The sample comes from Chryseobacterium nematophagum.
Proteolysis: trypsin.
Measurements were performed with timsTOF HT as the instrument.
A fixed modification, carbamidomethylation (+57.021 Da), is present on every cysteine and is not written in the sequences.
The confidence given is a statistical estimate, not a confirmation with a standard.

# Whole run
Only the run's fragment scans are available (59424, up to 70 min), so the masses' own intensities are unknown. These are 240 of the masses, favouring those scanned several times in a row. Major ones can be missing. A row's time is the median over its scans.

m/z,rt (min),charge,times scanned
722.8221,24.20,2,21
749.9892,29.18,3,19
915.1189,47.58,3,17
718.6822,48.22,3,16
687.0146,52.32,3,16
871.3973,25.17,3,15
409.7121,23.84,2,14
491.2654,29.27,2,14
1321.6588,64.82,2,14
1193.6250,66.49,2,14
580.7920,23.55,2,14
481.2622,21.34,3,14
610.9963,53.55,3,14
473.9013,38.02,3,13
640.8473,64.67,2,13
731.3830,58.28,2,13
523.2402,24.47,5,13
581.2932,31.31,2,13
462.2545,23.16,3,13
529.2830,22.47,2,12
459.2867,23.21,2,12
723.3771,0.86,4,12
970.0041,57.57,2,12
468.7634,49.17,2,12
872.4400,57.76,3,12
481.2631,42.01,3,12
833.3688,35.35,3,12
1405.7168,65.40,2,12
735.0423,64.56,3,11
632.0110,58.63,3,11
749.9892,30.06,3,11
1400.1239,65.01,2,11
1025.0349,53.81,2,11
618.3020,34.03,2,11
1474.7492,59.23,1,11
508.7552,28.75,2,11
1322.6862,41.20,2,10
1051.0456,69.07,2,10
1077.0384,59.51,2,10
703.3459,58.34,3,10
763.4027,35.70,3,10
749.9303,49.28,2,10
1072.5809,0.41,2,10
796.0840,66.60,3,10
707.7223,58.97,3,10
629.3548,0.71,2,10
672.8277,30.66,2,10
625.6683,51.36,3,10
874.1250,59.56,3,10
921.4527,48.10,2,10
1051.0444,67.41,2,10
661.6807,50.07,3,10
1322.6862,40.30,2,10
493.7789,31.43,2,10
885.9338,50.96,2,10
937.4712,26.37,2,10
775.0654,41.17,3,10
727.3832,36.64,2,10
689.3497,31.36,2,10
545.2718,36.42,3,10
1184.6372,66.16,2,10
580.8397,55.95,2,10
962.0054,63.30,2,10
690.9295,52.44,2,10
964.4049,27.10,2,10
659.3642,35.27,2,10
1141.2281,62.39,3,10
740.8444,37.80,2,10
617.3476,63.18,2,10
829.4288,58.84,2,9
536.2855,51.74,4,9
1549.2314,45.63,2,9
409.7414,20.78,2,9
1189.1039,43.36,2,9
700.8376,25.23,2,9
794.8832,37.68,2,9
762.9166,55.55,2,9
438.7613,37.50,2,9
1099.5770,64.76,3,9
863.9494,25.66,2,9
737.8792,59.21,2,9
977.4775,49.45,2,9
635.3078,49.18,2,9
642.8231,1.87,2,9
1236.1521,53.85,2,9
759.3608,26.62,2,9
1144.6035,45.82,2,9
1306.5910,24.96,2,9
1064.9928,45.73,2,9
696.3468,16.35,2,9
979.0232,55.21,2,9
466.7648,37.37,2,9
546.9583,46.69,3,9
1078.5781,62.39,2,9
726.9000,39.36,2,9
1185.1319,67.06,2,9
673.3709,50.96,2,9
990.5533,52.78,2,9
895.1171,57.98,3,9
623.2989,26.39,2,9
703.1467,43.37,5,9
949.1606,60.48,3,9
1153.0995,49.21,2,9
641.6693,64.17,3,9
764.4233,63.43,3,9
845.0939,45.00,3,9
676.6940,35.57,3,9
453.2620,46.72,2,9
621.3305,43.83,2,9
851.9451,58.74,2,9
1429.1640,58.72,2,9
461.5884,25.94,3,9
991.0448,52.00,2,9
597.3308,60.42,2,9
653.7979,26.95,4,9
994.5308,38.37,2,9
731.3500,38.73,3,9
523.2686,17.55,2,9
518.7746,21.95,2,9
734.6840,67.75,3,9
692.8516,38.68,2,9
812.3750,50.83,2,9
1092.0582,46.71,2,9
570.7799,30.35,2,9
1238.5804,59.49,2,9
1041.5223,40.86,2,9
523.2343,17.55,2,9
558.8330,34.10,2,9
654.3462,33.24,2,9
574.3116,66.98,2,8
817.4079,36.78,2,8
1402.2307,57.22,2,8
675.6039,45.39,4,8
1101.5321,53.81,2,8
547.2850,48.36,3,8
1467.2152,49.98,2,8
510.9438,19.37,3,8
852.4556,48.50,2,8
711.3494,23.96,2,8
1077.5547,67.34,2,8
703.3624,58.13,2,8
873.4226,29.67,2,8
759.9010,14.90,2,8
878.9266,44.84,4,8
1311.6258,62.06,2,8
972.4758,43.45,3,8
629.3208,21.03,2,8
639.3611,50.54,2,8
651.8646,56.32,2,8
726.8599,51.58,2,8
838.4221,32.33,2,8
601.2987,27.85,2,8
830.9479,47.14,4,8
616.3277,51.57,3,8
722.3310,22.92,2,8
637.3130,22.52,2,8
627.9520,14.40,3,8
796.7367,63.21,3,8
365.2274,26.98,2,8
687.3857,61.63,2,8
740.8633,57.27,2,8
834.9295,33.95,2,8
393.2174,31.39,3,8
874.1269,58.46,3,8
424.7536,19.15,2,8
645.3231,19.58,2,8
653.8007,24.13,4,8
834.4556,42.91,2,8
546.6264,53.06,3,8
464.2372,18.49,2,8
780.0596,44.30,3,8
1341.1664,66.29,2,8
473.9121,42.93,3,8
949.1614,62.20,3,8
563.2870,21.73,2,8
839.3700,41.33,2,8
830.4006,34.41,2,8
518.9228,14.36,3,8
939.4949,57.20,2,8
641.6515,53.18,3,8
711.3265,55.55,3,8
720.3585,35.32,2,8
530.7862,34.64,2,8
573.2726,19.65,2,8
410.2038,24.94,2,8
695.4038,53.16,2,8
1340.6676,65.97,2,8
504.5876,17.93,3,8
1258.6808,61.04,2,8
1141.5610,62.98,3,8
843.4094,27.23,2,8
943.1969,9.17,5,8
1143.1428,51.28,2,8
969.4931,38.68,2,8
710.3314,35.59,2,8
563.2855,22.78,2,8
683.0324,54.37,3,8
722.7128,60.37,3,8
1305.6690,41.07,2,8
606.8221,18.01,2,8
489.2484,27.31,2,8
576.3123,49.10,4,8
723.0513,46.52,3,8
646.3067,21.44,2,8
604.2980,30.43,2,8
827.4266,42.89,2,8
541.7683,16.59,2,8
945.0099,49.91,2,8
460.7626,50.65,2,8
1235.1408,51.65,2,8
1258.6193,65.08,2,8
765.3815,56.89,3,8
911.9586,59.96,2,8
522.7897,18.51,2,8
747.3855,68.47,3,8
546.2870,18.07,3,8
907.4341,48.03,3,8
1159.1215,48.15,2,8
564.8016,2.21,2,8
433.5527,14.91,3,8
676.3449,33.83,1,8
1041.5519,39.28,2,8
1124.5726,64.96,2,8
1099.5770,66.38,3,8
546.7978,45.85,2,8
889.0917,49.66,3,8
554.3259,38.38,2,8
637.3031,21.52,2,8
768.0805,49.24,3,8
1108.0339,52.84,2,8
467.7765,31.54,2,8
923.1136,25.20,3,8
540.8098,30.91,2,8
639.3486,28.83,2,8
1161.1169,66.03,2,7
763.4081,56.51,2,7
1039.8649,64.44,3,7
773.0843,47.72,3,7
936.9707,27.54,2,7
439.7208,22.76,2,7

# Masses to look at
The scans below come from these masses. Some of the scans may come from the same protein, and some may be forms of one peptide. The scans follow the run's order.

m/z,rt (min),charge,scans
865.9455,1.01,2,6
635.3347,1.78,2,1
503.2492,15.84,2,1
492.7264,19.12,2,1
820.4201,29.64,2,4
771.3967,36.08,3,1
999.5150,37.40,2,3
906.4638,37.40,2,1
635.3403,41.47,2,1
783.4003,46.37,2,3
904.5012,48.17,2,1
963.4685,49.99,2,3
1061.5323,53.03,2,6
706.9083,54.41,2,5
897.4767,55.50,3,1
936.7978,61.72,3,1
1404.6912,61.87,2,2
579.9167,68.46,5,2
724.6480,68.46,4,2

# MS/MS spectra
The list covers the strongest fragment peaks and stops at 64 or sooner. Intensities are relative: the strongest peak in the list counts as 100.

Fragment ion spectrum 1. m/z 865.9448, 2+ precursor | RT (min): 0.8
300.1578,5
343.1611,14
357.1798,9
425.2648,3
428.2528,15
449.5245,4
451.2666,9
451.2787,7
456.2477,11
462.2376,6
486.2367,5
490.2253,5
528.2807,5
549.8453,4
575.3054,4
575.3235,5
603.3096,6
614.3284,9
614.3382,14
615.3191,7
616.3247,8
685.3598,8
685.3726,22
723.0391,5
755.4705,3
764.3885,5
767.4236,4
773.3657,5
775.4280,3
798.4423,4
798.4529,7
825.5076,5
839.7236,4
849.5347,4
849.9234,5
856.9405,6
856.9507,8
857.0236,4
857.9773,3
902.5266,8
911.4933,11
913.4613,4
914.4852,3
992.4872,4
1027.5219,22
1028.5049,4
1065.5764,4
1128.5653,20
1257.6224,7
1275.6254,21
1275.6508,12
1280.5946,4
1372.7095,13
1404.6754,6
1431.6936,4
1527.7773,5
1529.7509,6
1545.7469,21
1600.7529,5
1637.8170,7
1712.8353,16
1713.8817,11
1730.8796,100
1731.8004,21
First choice: IAGDVFTNDIAYYLR [very high, 99%]
Fragment annotation: 300.1578: int(DIA); 343.1611: int(NDI); 357.1798: b4; 428.2528: a5; 451.2666: y3; 456.2477: b5; 462.2376: int(VFTN); 603.3096: b6; 614.3284: y4; 685.3726: y5; 798.4529: y6; 856.9405: precursor-H2O²⁺; 913.4613: y7; 1027.5219: y8; 1028.5049: b10-H2O; 1128.5653: y9; 1257.6224: y10-H2O; 1275.6254: y10; 1280.5946: b12; 1529.7509: y13-NH3; 1600.7529: y14-NH3; 1730.8796: precursor

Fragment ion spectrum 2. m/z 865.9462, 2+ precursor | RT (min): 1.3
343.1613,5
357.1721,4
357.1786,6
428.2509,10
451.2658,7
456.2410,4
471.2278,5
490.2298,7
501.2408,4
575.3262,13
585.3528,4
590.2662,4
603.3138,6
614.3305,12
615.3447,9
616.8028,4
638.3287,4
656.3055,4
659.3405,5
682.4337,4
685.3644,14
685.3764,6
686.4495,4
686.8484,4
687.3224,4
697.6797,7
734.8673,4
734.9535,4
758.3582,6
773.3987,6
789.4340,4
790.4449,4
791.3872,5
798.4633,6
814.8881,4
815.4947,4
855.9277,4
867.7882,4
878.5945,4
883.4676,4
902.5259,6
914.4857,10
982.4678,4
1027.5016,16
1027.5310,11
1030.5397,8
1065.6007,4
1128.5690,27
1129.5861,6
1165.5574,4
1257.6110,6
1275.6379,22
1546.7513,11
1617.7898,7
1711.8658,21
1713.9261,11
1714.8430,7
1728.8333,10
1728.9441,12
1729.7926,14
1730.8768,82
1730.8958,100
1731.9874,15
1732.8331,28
Same precursor as scan 1. Shared peaks include that scan's b5, b6, y3, y4, y5, y8, y9 and y10.
First choice: IAGDVFTNDIAYYLR [very high, 99%]
Fragment annotation: 343.1613: int(NDI); 357.1786: b4; 428.2509: a5; 451.2658: y3; 456.2410: b5; 603.3138: b6; 614.3305: y4; 638.3287: y10²⁺; 685.3644: y5; 1027.5310: y8; 1128.5690: y9; 1257.6110: y10-H2O; 1275.6379: y10; 1546.7513: y13; 1617.7898: y14; 1730.8768: precursor

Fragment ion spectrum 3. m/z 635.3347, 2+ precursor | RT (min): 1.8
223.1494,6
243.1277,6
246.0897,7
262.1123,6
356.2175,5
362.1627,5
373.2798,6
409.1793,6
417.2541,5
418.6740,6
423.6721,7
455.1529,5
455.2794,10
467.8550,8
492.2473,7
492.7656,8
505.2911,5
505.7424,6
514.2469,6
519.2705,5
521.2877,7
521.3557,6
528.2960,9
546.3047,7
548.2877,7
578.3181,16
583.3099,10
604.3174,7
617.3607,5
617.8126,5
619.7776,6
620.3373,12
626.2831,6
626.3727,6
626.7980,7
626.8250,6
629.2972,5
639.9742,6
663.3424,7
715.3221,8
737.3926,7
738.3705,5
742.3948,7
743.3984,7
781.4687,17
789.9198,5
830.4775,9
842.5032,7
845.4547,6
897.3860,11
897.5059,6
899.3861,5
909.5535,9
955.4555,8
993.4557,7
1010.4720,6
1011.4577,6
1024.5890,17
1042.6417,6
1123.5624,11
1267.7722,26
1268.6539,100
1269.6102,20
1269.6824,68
First choice: NMDKFNFLIK [very high, 99%]
Fragment annotation: 246.0897: b2; 373.2798: y3; 455.2794: y7²⁺; 505.7424: b8²⁺; 578.3181: y9²⁺; 617.3607: y5-NH3; 626.8250: precursor-NH3²⁺; 781.4687: y6; 897.3860: b7; 909.5535: y7; 993.4557: b8-NH3; 1010.4720: b8; 1024.5890: y8; 1123.5624: b9

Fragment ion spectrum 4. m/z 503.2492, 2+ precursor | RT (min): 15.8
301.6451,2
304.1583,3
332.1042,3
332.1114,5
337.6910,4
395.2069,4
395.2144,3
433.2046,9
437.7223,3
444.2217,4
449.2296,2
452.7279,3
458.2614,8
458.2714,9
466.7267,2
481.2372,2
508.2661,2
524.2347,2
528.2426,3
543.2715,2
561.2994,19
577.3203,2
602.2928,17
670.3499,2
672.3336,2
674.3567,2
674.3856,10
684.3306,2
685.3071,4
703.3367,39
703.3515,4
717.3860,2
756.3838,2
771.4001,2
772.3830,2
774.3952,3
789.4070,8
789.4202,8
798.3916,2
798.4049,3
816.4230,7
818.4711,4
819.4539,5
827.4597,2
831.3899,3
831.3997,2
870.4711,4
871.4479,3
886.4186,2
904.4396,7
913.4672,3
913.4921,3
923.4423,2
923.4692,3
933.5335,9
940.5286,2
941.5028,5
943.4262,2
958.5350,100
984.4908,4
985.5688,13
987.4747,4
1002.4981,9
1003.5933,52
First choice: TDDLKEER [very high, 99%]
Fragment annotation: 304.1583: y2; 332.1114: b3; 337.6910: y5²⁺; 395.2069: y6²⁺; 433.2046: y3; 452.7279: y7²⁺; 561.2994: y4; 674.3856: y5; 684.3306: b6-H2O; 685.3071: b6-NH3; 771.4001: y6-H2O; 772.3830: y6-NH3; 789.4070: y6; 886.4186: y7-H2O; 904.4396: y7

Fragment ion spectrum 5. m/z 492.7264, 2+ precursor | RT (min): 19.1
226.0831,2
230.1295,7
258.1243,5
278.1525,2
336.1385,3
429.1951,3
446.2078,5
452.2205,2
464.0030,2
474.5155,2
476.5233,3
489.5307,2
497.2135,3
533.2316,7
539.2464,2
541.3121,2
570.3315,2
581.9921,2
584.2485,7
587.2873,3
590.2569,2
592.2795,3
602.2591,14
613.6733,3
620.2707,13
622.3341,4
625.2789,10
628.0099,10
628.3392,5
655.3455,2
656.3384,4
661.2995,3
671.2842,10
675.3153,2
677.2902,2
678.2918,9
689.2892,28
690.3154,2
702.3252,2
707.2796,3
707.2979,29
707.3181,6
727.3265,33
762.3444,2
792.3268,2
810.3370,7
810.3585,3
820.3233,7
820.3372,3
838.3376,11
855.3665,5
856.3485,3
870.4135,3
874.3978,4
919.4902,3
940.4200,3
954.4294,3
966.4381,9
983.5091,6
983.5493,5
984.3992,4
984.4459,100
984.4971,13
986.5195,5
First choice: unassigned

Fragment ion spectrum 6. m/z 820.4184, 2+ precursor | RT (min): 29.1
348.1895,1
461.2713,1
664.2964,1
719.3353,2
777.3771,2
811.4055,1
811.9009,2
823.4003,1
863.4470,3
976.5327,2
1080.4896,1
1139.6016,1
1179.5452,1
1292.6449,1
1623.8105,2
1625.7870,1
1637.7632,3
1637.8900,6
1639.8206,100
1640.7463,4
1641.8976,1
First choice: KNEEYISSEVLSNK [high, 90%]
Fragment annotation: 348.1895: y3; 461.2713: y4; 664.2964: b5; 777.3771: b6; 811.4055: precursor-H2O²⁺; 811.9009: precursor-NH3²⁺; 863.4470: y8; 976.5327: y9; 1080.4896: b9; 1139.6016: y10; 1179.5452: b10; 1292.6449: b11; 1639.8206: precursor

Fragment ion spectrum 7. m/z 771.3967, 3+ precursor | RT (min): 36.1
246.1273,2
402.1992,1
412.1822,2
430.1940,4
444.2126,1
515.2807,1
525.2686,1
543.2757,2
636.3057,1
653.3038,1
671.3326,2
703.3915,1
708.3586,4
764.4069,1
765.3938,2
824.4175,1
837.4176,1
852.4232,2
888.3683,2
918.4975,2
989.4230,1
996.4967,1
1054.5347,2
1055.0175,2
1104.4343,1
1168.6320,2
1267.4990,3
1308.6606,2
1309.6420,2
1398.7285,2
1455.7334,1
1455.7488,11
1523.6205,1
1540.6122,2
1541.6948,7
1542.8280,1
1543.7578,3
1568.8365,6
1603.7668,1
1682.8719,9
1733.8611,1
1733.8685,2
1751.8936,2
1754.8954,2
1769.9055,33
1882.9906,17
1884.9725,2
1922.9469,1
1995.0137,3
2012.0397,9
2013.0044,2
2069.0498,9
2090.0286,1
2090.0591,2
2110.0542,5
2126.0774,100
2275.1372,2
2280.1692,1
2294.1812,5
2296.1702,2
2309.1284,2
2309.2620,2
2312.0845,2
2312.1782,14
First choice: SVGGEISNLGTEHISQLEKEGK [very high, 99%]
Fragment annotation: 402.1992: a5; 412.1822: b5-H2O; 430.1940: b5; 444.2126: int(EISN); 515.2807: a6; 525.2686: b6-H2O; 543.2757: b6; 703.3915: y6; 765.3938: precursor-H2O³⁺; 918.4975: y8; 1054.5347: y20-H2O²⁺; 1055.0175: b20²⁺; 1168.6320: y10; 1398.7285: y12; 1455.7488: y13; 1568.8365: y14; 1682.8719: y15; 1751.8936: y16-H2O; 1769.9055: y16; 1882.9906: y17; 1995.0137: y18-NH3; 2012.0397: y18; 2069.0498: y19; 2126.0774: y20; 2312.1782: precursor

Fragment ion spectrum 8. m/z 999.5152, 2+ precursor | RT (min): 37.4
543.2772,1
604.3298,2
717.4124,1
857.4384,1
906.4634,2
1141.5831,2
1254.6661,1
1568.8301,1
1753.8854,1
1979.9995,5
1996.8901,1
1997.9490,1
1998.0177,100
Compared with scan 7, the neutral mass is about 314.15 Da lighter. Recurring here: scan 7's b6. Moved by the same mass: that scan's y13 to 1141.5831 (y10 here), y14 to 1254.6661 (y11 here), y17 to 1568.8301 (y14 here).
First choice: SVGGEISNLGTEHISQLEK [high, 90%]
Fragment annotation: 543.2772: b6; 604.3298: y5; 717.4124: y6; 857.4384: b9; 906.4634: y17²⁺; 1141.5831: y10; 1254.6661: y11; 1568.8301: y14; 1998.0177: precursor

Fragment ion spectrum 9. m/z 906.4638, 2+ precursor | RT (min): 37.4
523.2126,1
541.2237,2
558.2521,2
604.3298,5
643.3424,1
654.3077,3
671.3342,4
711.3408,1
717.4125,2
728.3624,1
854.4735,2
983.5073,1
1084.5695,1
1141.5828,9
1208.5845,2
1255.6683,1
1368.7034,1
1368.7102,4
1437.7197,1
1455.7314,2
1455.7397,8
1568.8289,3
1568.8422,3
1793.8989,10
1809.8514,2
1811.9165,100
Compared with scan 8, the neutral mass is about 186.10 Da lighter. Recurring here: that scan's y5, y6, y10 and y14. Shifted by that mass: scan 8's b9 to 671.3342 (b7 here).
First choice: GGEISNLGTEHISQLEK [very high, 99%]
Fragment annotation: 541.2237: b6-NH3; 558.2521: b6; 604.3298: y5; 643.3424: a7; 654.3077: b7-NH3; 671.3342: b7; 717.4125: y6; 728.3624: b8; 854.4735: y7; 983.5073: y8; 1084.5695: y9; 1141.5828: y10; 1208.5845: b12; 1368.7102: y12; 1437.7197: y13-H2O; 1455.7397: y13; 1568.8289: y14; 1811.9165: precursor

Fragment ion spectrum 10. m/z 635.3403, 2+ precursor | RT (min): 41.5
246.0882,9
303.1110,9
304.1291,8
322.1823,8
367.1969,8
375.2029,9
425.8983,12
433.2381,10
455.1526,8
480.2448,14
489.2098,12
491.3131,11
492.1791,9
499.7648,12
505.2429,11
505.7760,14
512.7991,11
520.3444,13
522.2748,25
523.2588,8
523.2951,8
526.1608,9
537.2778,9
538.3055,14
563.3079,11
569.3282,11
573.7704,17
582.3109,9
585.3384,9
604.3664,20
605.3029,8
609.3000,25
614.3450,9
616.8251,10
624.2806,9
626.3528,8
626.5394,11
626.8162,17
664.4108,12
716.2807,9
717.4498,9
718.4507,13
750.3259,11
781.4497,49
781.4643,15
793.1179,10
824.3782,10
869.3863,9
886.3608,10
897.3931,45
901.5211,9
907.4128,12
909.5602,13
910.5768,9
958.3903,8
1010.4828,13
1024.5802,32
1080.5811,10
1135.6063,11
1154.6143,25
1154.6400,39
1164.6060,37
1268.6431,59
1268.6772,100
Same precursor as scan 3, but 40 min later. Shared peaks include scan 3's b2, b7, b8, y6, y7 and y8.
First choice: NMDKFNFLIK [very high, 99%]
Fragment annotation: 246.0882: b2; 489.2098: b4; 512.7991: y8²⁺; 520.3444: y4; 626.8162: precursor-NH3²⁺; 750.3259: b6; 781.4643: y6; 897.3931: b7; 909.5602: y7; 1010.4828: b8; 1024.5802: y8

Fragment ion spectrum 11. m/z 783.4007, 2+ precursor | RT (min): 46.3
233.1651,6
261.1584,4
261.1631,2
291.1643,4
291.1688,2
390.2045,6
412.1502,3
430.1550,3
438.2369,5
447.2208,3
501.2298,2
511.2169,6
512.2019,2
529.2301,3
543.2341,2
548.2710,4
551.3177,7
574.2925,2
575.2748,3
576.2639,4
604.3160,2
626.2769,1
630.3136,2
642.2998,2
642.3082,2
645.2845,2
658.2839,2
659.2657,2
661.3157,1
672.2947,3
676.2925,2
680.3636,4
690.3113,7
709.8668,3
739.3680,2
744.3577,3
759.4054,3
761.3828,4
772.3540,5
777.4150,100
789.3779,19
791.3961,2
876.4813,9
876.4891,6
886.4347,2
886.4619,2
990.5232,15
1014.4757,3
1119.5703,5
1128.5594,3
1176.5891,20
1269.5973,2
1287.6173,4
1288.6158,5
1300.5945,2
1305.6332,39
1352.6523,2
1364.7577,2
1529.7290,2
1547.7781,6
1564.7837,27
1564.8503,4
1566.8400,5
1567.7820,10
First choice: FIEGENVPELFSGK [very high, 99%]
Fragment annotation: 233.1651: a2; 261.1584: b2; 291.1643: y3; 390.2045: b3; 430.1550: int(EGEN); 438.2369: y4; 447.2208: b4; 548.2710: a5; 551.3177: y5; 576.2639: b5; 672.2947: b6-H2O; 680.3636: y6; 690.3113: b6; 709.8668: y13²⁺; 759.4054: y7-H2O; 761.3828: a7; 772.3540: b7-NH3; 777.4150: y7; 789.3779: b7; 876.4813: y8; 886.4347: b8; 990.5232: y9; 1119.5703: y10; 1128.5594: b10; 1176.5891: y11; 1287.6173: y12-H2O; 1288.6158: y12-NH3; 1305.6332: y12

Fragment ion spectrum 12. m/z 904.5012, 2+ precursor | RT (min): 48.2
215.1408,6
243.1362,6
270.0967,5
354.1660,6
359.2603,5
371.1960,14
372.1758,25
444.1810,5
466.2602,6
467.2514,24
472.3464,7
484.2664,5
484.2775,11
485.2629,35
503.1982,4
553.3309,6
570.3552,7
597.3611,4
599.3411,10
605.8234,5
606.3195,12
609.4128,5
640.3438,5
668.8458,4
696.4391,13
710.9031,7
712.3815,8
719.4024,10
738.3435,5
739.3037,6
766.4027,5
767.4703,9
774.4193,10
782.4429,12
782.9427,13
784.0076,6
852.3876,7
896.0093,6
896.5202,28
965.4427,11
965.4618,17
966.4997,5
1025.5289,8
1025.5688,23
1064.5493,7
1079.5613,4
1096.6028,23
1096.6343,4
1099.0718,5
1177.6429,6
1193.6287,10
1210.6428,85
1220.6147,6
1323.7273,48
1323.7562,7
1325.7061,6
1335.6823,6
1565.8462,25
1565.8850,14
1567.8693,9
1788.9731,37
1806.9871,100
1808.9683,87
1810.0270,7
First choice: ELQLINAEEASHLIVK via the M+1 peak [high, 85%]; else ELQ[Deamidated]LINAEEASHLIVK [very low, 5%]
Fragment annotation (first sequence): 215.1408: a2; 243.1362: b2; 354.1660: b3-NH3; 359.2603: y3; 371.1960: b3; 466.2602: b4-H2O; 467.2514: b4-NH3; 472.3464: y4; 484.2775: b4; 597.3611: b5; 605.8234: y11²⁺; 606.3195: y11²⁺+i; 609.4128: y5; 696.4391: y6; 767.4703: y7; 774.4193: y14-NH3²⁺; 782.4429: b7; 782.9427: y14²⁺; 896.5202: y8; 1025.5688: y9; 1079.5613: y10-NH3; 1096.6028: y10; 1193.6287: y11-NH3; 1210.6428: y11; 1323.7273: y12; 1806.9871: precursor

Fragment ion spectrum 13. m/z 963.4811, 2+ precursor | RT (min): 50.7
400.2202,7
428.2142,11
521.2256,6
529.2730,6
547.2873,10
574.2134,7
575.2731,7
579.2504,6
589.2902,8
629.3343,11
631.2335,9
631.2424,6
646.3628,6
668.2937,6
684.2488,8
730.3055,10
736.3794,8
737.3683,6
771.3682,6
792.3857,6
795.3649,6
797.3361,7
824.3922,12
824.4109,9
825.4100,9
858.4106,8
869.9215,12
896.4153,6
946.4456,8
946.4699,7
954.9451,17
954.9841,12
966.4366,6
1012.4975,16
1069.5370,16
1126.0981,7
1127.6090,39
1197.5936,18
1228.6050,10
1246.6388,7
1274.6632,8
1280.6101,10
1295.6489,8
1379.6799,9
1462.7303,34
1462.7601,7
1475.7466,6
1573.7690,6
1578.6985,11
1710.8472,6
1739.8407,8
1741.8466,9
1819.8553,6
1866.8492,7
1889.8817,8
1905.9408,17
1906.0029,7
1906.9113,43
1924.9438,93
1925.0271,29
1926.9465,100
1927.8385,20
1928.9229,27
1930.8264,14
First choice: AINTFVNDNLSNWYVR [high, 90%]
Fragment annotation: 400.2202: b4; 529.2730: b5-H2O; 547.2873: b5; 575.2731: y9-NH3²⁺; 629.3343: b6-NH3; 646.3628: b6; 737.3683: y5; 824.4109: y6; 825.4100: y6+i; 858.4106: b8-NH3; 954.9841: precursor-NH3²⁺; 1280.6101: y10; 1379.6799: y11; 1741.8466: y14

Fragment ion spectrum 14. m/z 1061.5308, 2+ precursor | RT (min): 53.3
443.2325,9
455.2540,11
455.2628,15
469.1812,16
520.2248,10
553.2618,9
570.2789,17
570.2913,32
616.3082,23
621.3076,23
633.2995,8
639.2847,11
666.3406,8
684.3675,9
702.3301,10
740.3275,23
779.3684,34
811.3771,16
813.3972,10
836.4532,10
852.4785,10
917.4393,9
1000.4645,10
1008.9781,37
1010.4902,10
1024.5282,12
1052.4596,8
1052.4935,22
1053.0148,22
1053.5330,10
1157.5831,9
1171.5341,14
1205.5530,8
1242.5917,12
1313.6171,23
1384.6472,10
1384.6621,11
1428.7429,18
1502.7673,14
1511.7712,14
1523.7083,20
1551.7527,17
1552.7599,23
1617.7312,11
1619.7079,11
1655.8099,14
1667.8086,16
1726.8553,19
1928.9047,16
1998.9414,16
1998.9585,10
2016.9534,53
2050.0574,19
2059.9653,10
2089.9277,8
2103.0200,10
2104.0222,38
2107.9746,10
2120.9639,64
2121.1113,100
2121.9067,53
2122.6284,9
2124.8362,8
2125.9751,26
First choice: LGNAVDPFETLSVYGPDATR [high, 90%]
Fragment annotation: 455.2628: b5; 553.2618: b6-NH3; 570.2913: b6; 616.3082: y6; 779.3684: y7; 1053.0148: precursor-NH3²⁺; 1157.5831: b11; 1552.7599: y14; 1667.8086: y15

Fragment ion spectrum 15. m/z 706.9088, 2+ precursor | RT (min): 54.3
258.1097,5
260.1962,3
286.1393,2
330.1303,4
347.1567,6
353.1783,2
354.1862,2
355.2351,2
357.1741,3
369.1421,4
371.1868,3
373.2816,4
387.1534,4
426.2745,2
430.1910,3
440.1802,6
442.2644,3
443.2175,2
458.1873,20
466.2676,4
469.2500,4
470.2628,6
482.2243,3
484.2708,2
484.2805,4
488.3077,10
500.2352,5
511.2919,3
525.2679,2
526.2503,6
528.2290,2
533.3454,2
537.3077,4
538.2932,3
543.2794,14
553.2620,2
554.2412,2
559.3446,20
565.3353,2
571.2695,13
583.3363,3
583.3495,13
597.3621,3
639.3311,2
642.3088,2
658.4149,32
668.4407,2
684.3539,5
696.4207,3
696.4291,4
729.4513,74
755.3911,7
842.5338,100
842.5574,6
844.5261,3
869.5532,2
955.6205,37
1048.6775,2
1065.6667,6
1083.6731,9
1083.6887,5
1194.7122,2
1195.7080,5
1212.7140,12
First choice: AEEQILAVADLIK [very high, 99%]
Fragment annotation: 258.1097: int(EQ); 260.1962: y2; 286.1393: int(VAD); 330.1303: b3; 355.2351: int(QIL); 357.1741: int(AVAD); 369.1421: int(EEQ-H2O); 373.2816: y3; 387.1534: int(EEQ); 430.1910: a4; 440.1802: b4-H2O; 458.1873: b4; 488.3077: y4; 500.2352: int(EEQI); 533.3454: y10-H2O²⁺; 543.2794: a5; 553.2620: b5-H2O; 554.2412: b5-NH3; 559.3446: y5; 571.2695: b5; 658.4149: y6; 684.3539: b6; 729.4513: y7; 755.3911: b7; 842.5338: y8; 955.6205: y9; 1065.6667: y10-H2O; 1083.6731: y10; 1194.7122: y11-H2O; 1195.7080: y11-NH3; 1212.7140: y11

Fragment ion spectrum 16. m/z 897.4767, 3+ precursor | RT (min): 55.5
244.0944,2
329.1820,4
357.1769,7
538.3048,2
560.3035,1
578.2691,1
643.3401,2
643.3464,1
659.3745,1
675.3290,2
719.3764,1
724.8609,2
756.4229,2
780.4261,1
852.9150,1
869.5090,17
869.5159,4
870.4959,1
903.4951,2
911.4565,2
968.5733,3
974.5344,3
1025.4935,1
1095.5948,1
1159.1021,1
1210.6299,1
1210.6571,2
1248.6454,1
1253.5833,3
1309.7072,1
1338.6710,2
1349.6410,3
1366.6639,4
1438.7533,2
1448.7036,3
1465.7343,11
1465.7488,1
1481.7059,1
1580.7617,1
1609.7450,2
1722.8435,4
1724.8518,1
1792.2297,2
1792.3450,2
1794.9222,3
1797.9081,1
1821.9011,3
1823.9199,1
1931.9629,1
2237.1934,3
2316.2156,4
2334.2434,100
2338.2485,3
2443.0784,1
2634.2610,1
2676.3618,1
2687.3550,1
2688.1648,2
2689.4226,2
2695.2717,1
First choice: DAGIPPMLVKDENDNLVPLVDLQGK [high, 90%]
Fragment annotation: 244.0944: b3; 329.1820: a4; 357.1769: b4; 538.3048: int(PPMLV); 560.3035: y5; 659.3745: y6; 852.9150: b16-H2O²⁺; 869.5090: y8; 911.4565: b17²⁺; 968.5733: y9; 1159.1021: y21-NH3²⁺; 1248.6454: b12-H2O; 1609.7450: b15; 1722.8435: b16; 1821.9011: b17; 2237.1934: y20; 2316.2156: y21-H2O; 2334.2434: y21
Probably mixed in: IKNEVDNAVLNVMDSAAFINGPEVK (3+), giving 643.3401: y6; 756.4229: y7; 903.4951: y8; 974.5344: y9; 1309.7072: b12; 1931.9629: b18

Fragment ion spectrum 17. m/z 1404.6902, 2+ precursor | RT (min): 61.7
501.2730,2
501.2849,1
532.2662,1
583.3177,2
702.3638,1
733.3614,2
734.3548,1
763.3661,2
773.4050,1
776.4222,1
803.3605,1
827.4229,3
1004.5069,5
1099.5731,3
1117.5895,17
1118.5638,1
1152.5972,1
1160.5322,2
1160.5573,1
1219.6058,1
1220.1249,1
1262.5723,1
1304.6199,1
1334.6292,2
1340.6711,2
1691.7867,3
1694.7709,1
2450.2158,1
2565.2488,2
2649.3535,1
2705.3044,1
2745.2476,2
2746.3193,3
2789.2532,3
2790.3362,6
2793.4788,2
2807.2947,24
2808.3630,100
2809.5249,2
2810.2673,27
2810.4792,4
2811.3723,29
First choice: LAGTQYEQLIPWFTPNDTPENAFR [low, 60%]
Fragment annotation: 733.3614: y6; 763.3661: b7; 1004.5069: b9; 1099.5731: b10-H2O; 1117.5895: b10; 1160.5322: y10; 1160.5573: y19-H2O²⁺; 1691.7867: y14; 2808.3630: precursor

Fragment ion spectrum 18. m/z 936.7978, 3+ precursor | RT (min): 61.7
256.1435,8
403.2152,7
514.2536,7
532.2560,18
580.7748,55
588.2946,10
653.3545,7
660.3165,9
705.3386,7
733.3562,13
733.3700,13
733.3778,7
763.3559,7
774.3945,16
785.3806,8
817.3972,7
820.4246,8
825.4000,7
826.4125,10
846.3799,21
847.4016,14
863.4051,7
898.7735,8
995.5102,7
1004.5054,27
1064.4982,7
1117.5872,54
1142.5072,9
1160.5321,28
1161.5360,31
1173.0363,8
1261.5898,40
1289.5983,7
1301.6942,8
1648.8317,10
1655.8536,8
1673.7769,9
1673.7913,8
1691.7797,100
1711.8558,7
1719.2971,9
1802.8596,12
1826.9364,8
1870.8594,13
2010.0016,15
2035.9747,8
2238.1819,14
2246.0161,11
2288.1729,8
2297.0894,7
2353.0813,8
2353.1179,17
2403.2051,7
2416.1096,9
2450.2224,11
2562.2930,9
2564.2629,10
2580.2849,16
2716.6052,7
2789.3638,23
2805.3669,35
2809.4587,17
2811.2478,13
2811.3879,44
First choice: LAGTQYEQLIPWFTPNDTPENAFR [high, 90%]
Fragment annotation: 532.2560: int(PWFT); 580.7748: y10²⁺; 733.3562: y6; 763.3559: b7; 817.3972: y7-NH3; 846.3799: y14²⁺; 1004.5054: b9; 1117.5872: b10; 1142.5072: y10-H2O; 1160.5321: y10; 1161.5360: y10+i; 1261.5898: y11; 1648.8317: b14; 1673.7769: y14-H2O; 1691.7797: y14; 2416.1096: b21

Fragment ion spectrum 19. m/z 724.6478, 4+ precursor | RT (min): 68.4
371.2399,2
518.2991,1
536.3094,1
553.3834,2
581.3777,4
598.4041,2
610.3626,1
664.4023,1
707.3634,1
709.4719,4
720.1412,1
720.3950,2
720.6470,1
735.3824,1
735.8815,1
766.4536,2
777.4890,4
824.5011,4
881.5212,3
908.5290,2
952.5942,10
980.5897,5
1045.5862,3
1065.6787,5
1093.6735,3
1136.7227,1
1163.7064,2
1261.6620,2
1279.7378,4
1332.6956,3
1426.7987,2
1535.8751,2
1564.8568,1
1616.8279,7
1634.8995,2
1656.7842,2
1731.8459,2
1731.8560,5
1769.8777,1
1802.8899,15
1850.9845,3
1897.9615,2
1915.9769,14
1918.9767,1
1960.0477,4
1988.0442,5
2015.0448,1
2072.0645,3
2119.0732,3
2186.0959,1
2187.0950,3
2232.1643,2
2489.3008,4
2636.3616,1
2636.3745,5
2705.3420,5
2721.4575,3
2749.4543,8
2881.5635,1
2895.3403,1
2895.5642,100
First choice: TIRPLKDGVIADFHASEHMIKEFIK [very high, 99%]
Fragment annotation: 371.2399: b3; 518.2991: y4-H2O; 536.3094: y4; 553.3834: a5; 581.3777: b5; 664.4023: y5; 709.4719: b6; 720.1412: precursor-H2O⁴⁺; 720.3950: precursor-NH3⁴⁺; 720.6470: precursor-NH3⁴⁺+i; 735.3824: y12²⁺; 735.8815: y12²⁺+i; 777.4890: y6; 824.5011: b7; 881.5212: b8; 908.5290: y7; 952.5942: a9; 980.5897: b9; 1045.5862: y8; 1065.6787: a10; 1093.6735: b10; 1261.6620: y10; 1279.7378: b12; 1332.6956: y11; 1426.7987: b13; 1616.8279: y13; 1634.8995: b15; 1731.8560: y14; 1802.8899: y15; 1850.9845: b17; 1897.9615: y16-H2O; 1915.9769: y16; 1960.0477: a18; 1988.0442: b18; 2015.0448: y17; 2072.0645: y18; 2119.0732: b19; 2187.0950: y19; 2232.1643: b20; 2489.3008: b22; 2636.3616: b23; 2721.4575: a24; 2749.4543: b24; 2895.5642: precursor

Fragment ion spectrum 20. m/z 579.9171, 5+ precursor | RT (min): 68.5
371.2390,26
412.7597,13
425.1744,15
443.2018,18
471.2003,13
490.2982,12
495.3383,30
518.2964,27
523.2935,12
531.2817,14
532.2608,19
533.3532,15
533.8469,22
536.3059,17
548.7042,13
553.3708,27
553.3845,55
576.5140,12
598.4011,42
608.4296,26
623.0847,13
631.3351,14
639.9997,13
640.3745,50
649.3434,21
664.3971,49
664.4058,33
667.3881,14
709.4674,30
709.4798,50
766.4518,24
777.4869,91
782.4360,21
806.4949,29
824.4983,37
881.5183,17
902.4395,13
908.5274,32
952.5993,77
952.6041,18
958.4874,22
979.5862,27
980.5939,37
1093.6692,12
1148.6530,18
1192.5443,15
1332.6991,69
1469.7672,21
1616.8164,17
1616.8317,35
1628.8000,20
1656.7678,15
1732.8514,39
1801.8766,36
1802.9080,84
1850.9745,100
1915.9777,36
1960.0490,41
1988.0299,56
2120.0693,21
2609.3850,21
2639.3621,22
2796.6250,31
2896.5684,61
The same neutral mass as scan 19, at another charge and at about the same time. Shared peaks include scan 19's y4, y5, y6, y7, y11, y13, y15 and y16.
First choice: TIRPLKDGVIADFHASEHMIKEFIK [very high, 99%]
Fragment annotation: 371.2390: b3; 412.7597: b7²⁺; 443.2018: int(FHAS); 471.2003: int(ADFH); 495.3383: int(RPLK); 518.2964: y4-H2O; 523.2935: y8²⁺; 536.3059: y4; 576.5140: precursor-NH3⁵⁺; 631.3351: y10²⁺; 640.3745: b12²⁺; 664.4058: y5; 709.4674: b6; 777.4869: y6; 782.4360: b14²⁺; 806.4949: b7-H2O; 824.4983: b7; 881.5183: b8; 908.5274: y7; 952.5993: a9; 958.4874: y16²⁺; 980.5939: b9; 1093.6692: b10; 1332.6991: y11; 1469.7672: y12; 1616.8317: y13; 1802.9080: y15; 1850.9745: b17; 1915.9777: y16; 1960.0490: a18; 1988.0299: b18

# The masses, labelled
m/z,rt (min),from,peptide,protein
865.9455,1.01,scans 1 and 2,IAGDVFTNDIAYYLR,mreB
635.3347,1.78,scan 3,NMDKFNFLIK,mreB
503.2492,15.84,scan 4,TDDLKEER,ileS
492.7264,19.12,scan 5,unlabelled,-
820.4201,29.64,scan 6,KNEEYISSEVLSNK,ileS
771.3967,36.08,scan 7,SVGGEISNLGTEHISQLEKEGK,ileS
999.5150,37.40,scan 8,SVGGEISNLGTEHISQLEK,ileS
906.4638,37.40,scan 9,GGEISNLGTEHISQLEK,ileS
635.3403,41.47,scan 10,NMDKFNFLIK,mreB
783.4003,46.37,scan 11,FIEGENVPELFSGK,ileS
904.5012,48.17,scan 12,ELQLINAEEASHLIVK via the M+1 peak,ileS
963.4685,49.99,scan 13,AINTFVNDNLSNWYVR,ileS
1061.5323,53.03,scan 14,LGNAVDPFETLSVYGPDATR,ileS
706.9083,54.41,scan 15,AEEQILAVADLIK,ileS
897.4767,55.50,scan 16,DAGIPPMLVKDENDNLVPLVDLQGK,ileS
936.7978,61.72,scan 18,LAGTQYEQLIPWFTPNDTPENAFR,ileS
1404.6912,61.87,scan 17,LAGTQYEQLIPWFTPNDTPENAFR (uncertain),"ileS, if the peptide is right"
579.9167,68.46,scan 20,TIRPLKDGVIADFHASEHMIKEFIK,mreB
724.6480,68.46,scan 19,TIRPLKDGVIADFHASEHMIKEFIK,mreB

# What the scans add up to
- Scans 1, 2, 3, 10, 19 and 20: 3 peptides of Cell shape-determining protein MreB (mreB, A0A3M7TD22). These scans cover residues 65-89, 184-198 and 332-341 of its 341 residues.
- Scans 4, 6, 7, 8, 9, 11, 12, 13, 14, 15, 16 and 18: 12 peptides of Isoleucine--tRNA ligase (ileS, A0A3M7LEV7). These scans cover residues 318-341, 373-411, 527-534, 686-705, 795-810, 928-940, 947-962, 981-1002 and 1089-1102 of its 1129 residues. Scan 17 may belong here too.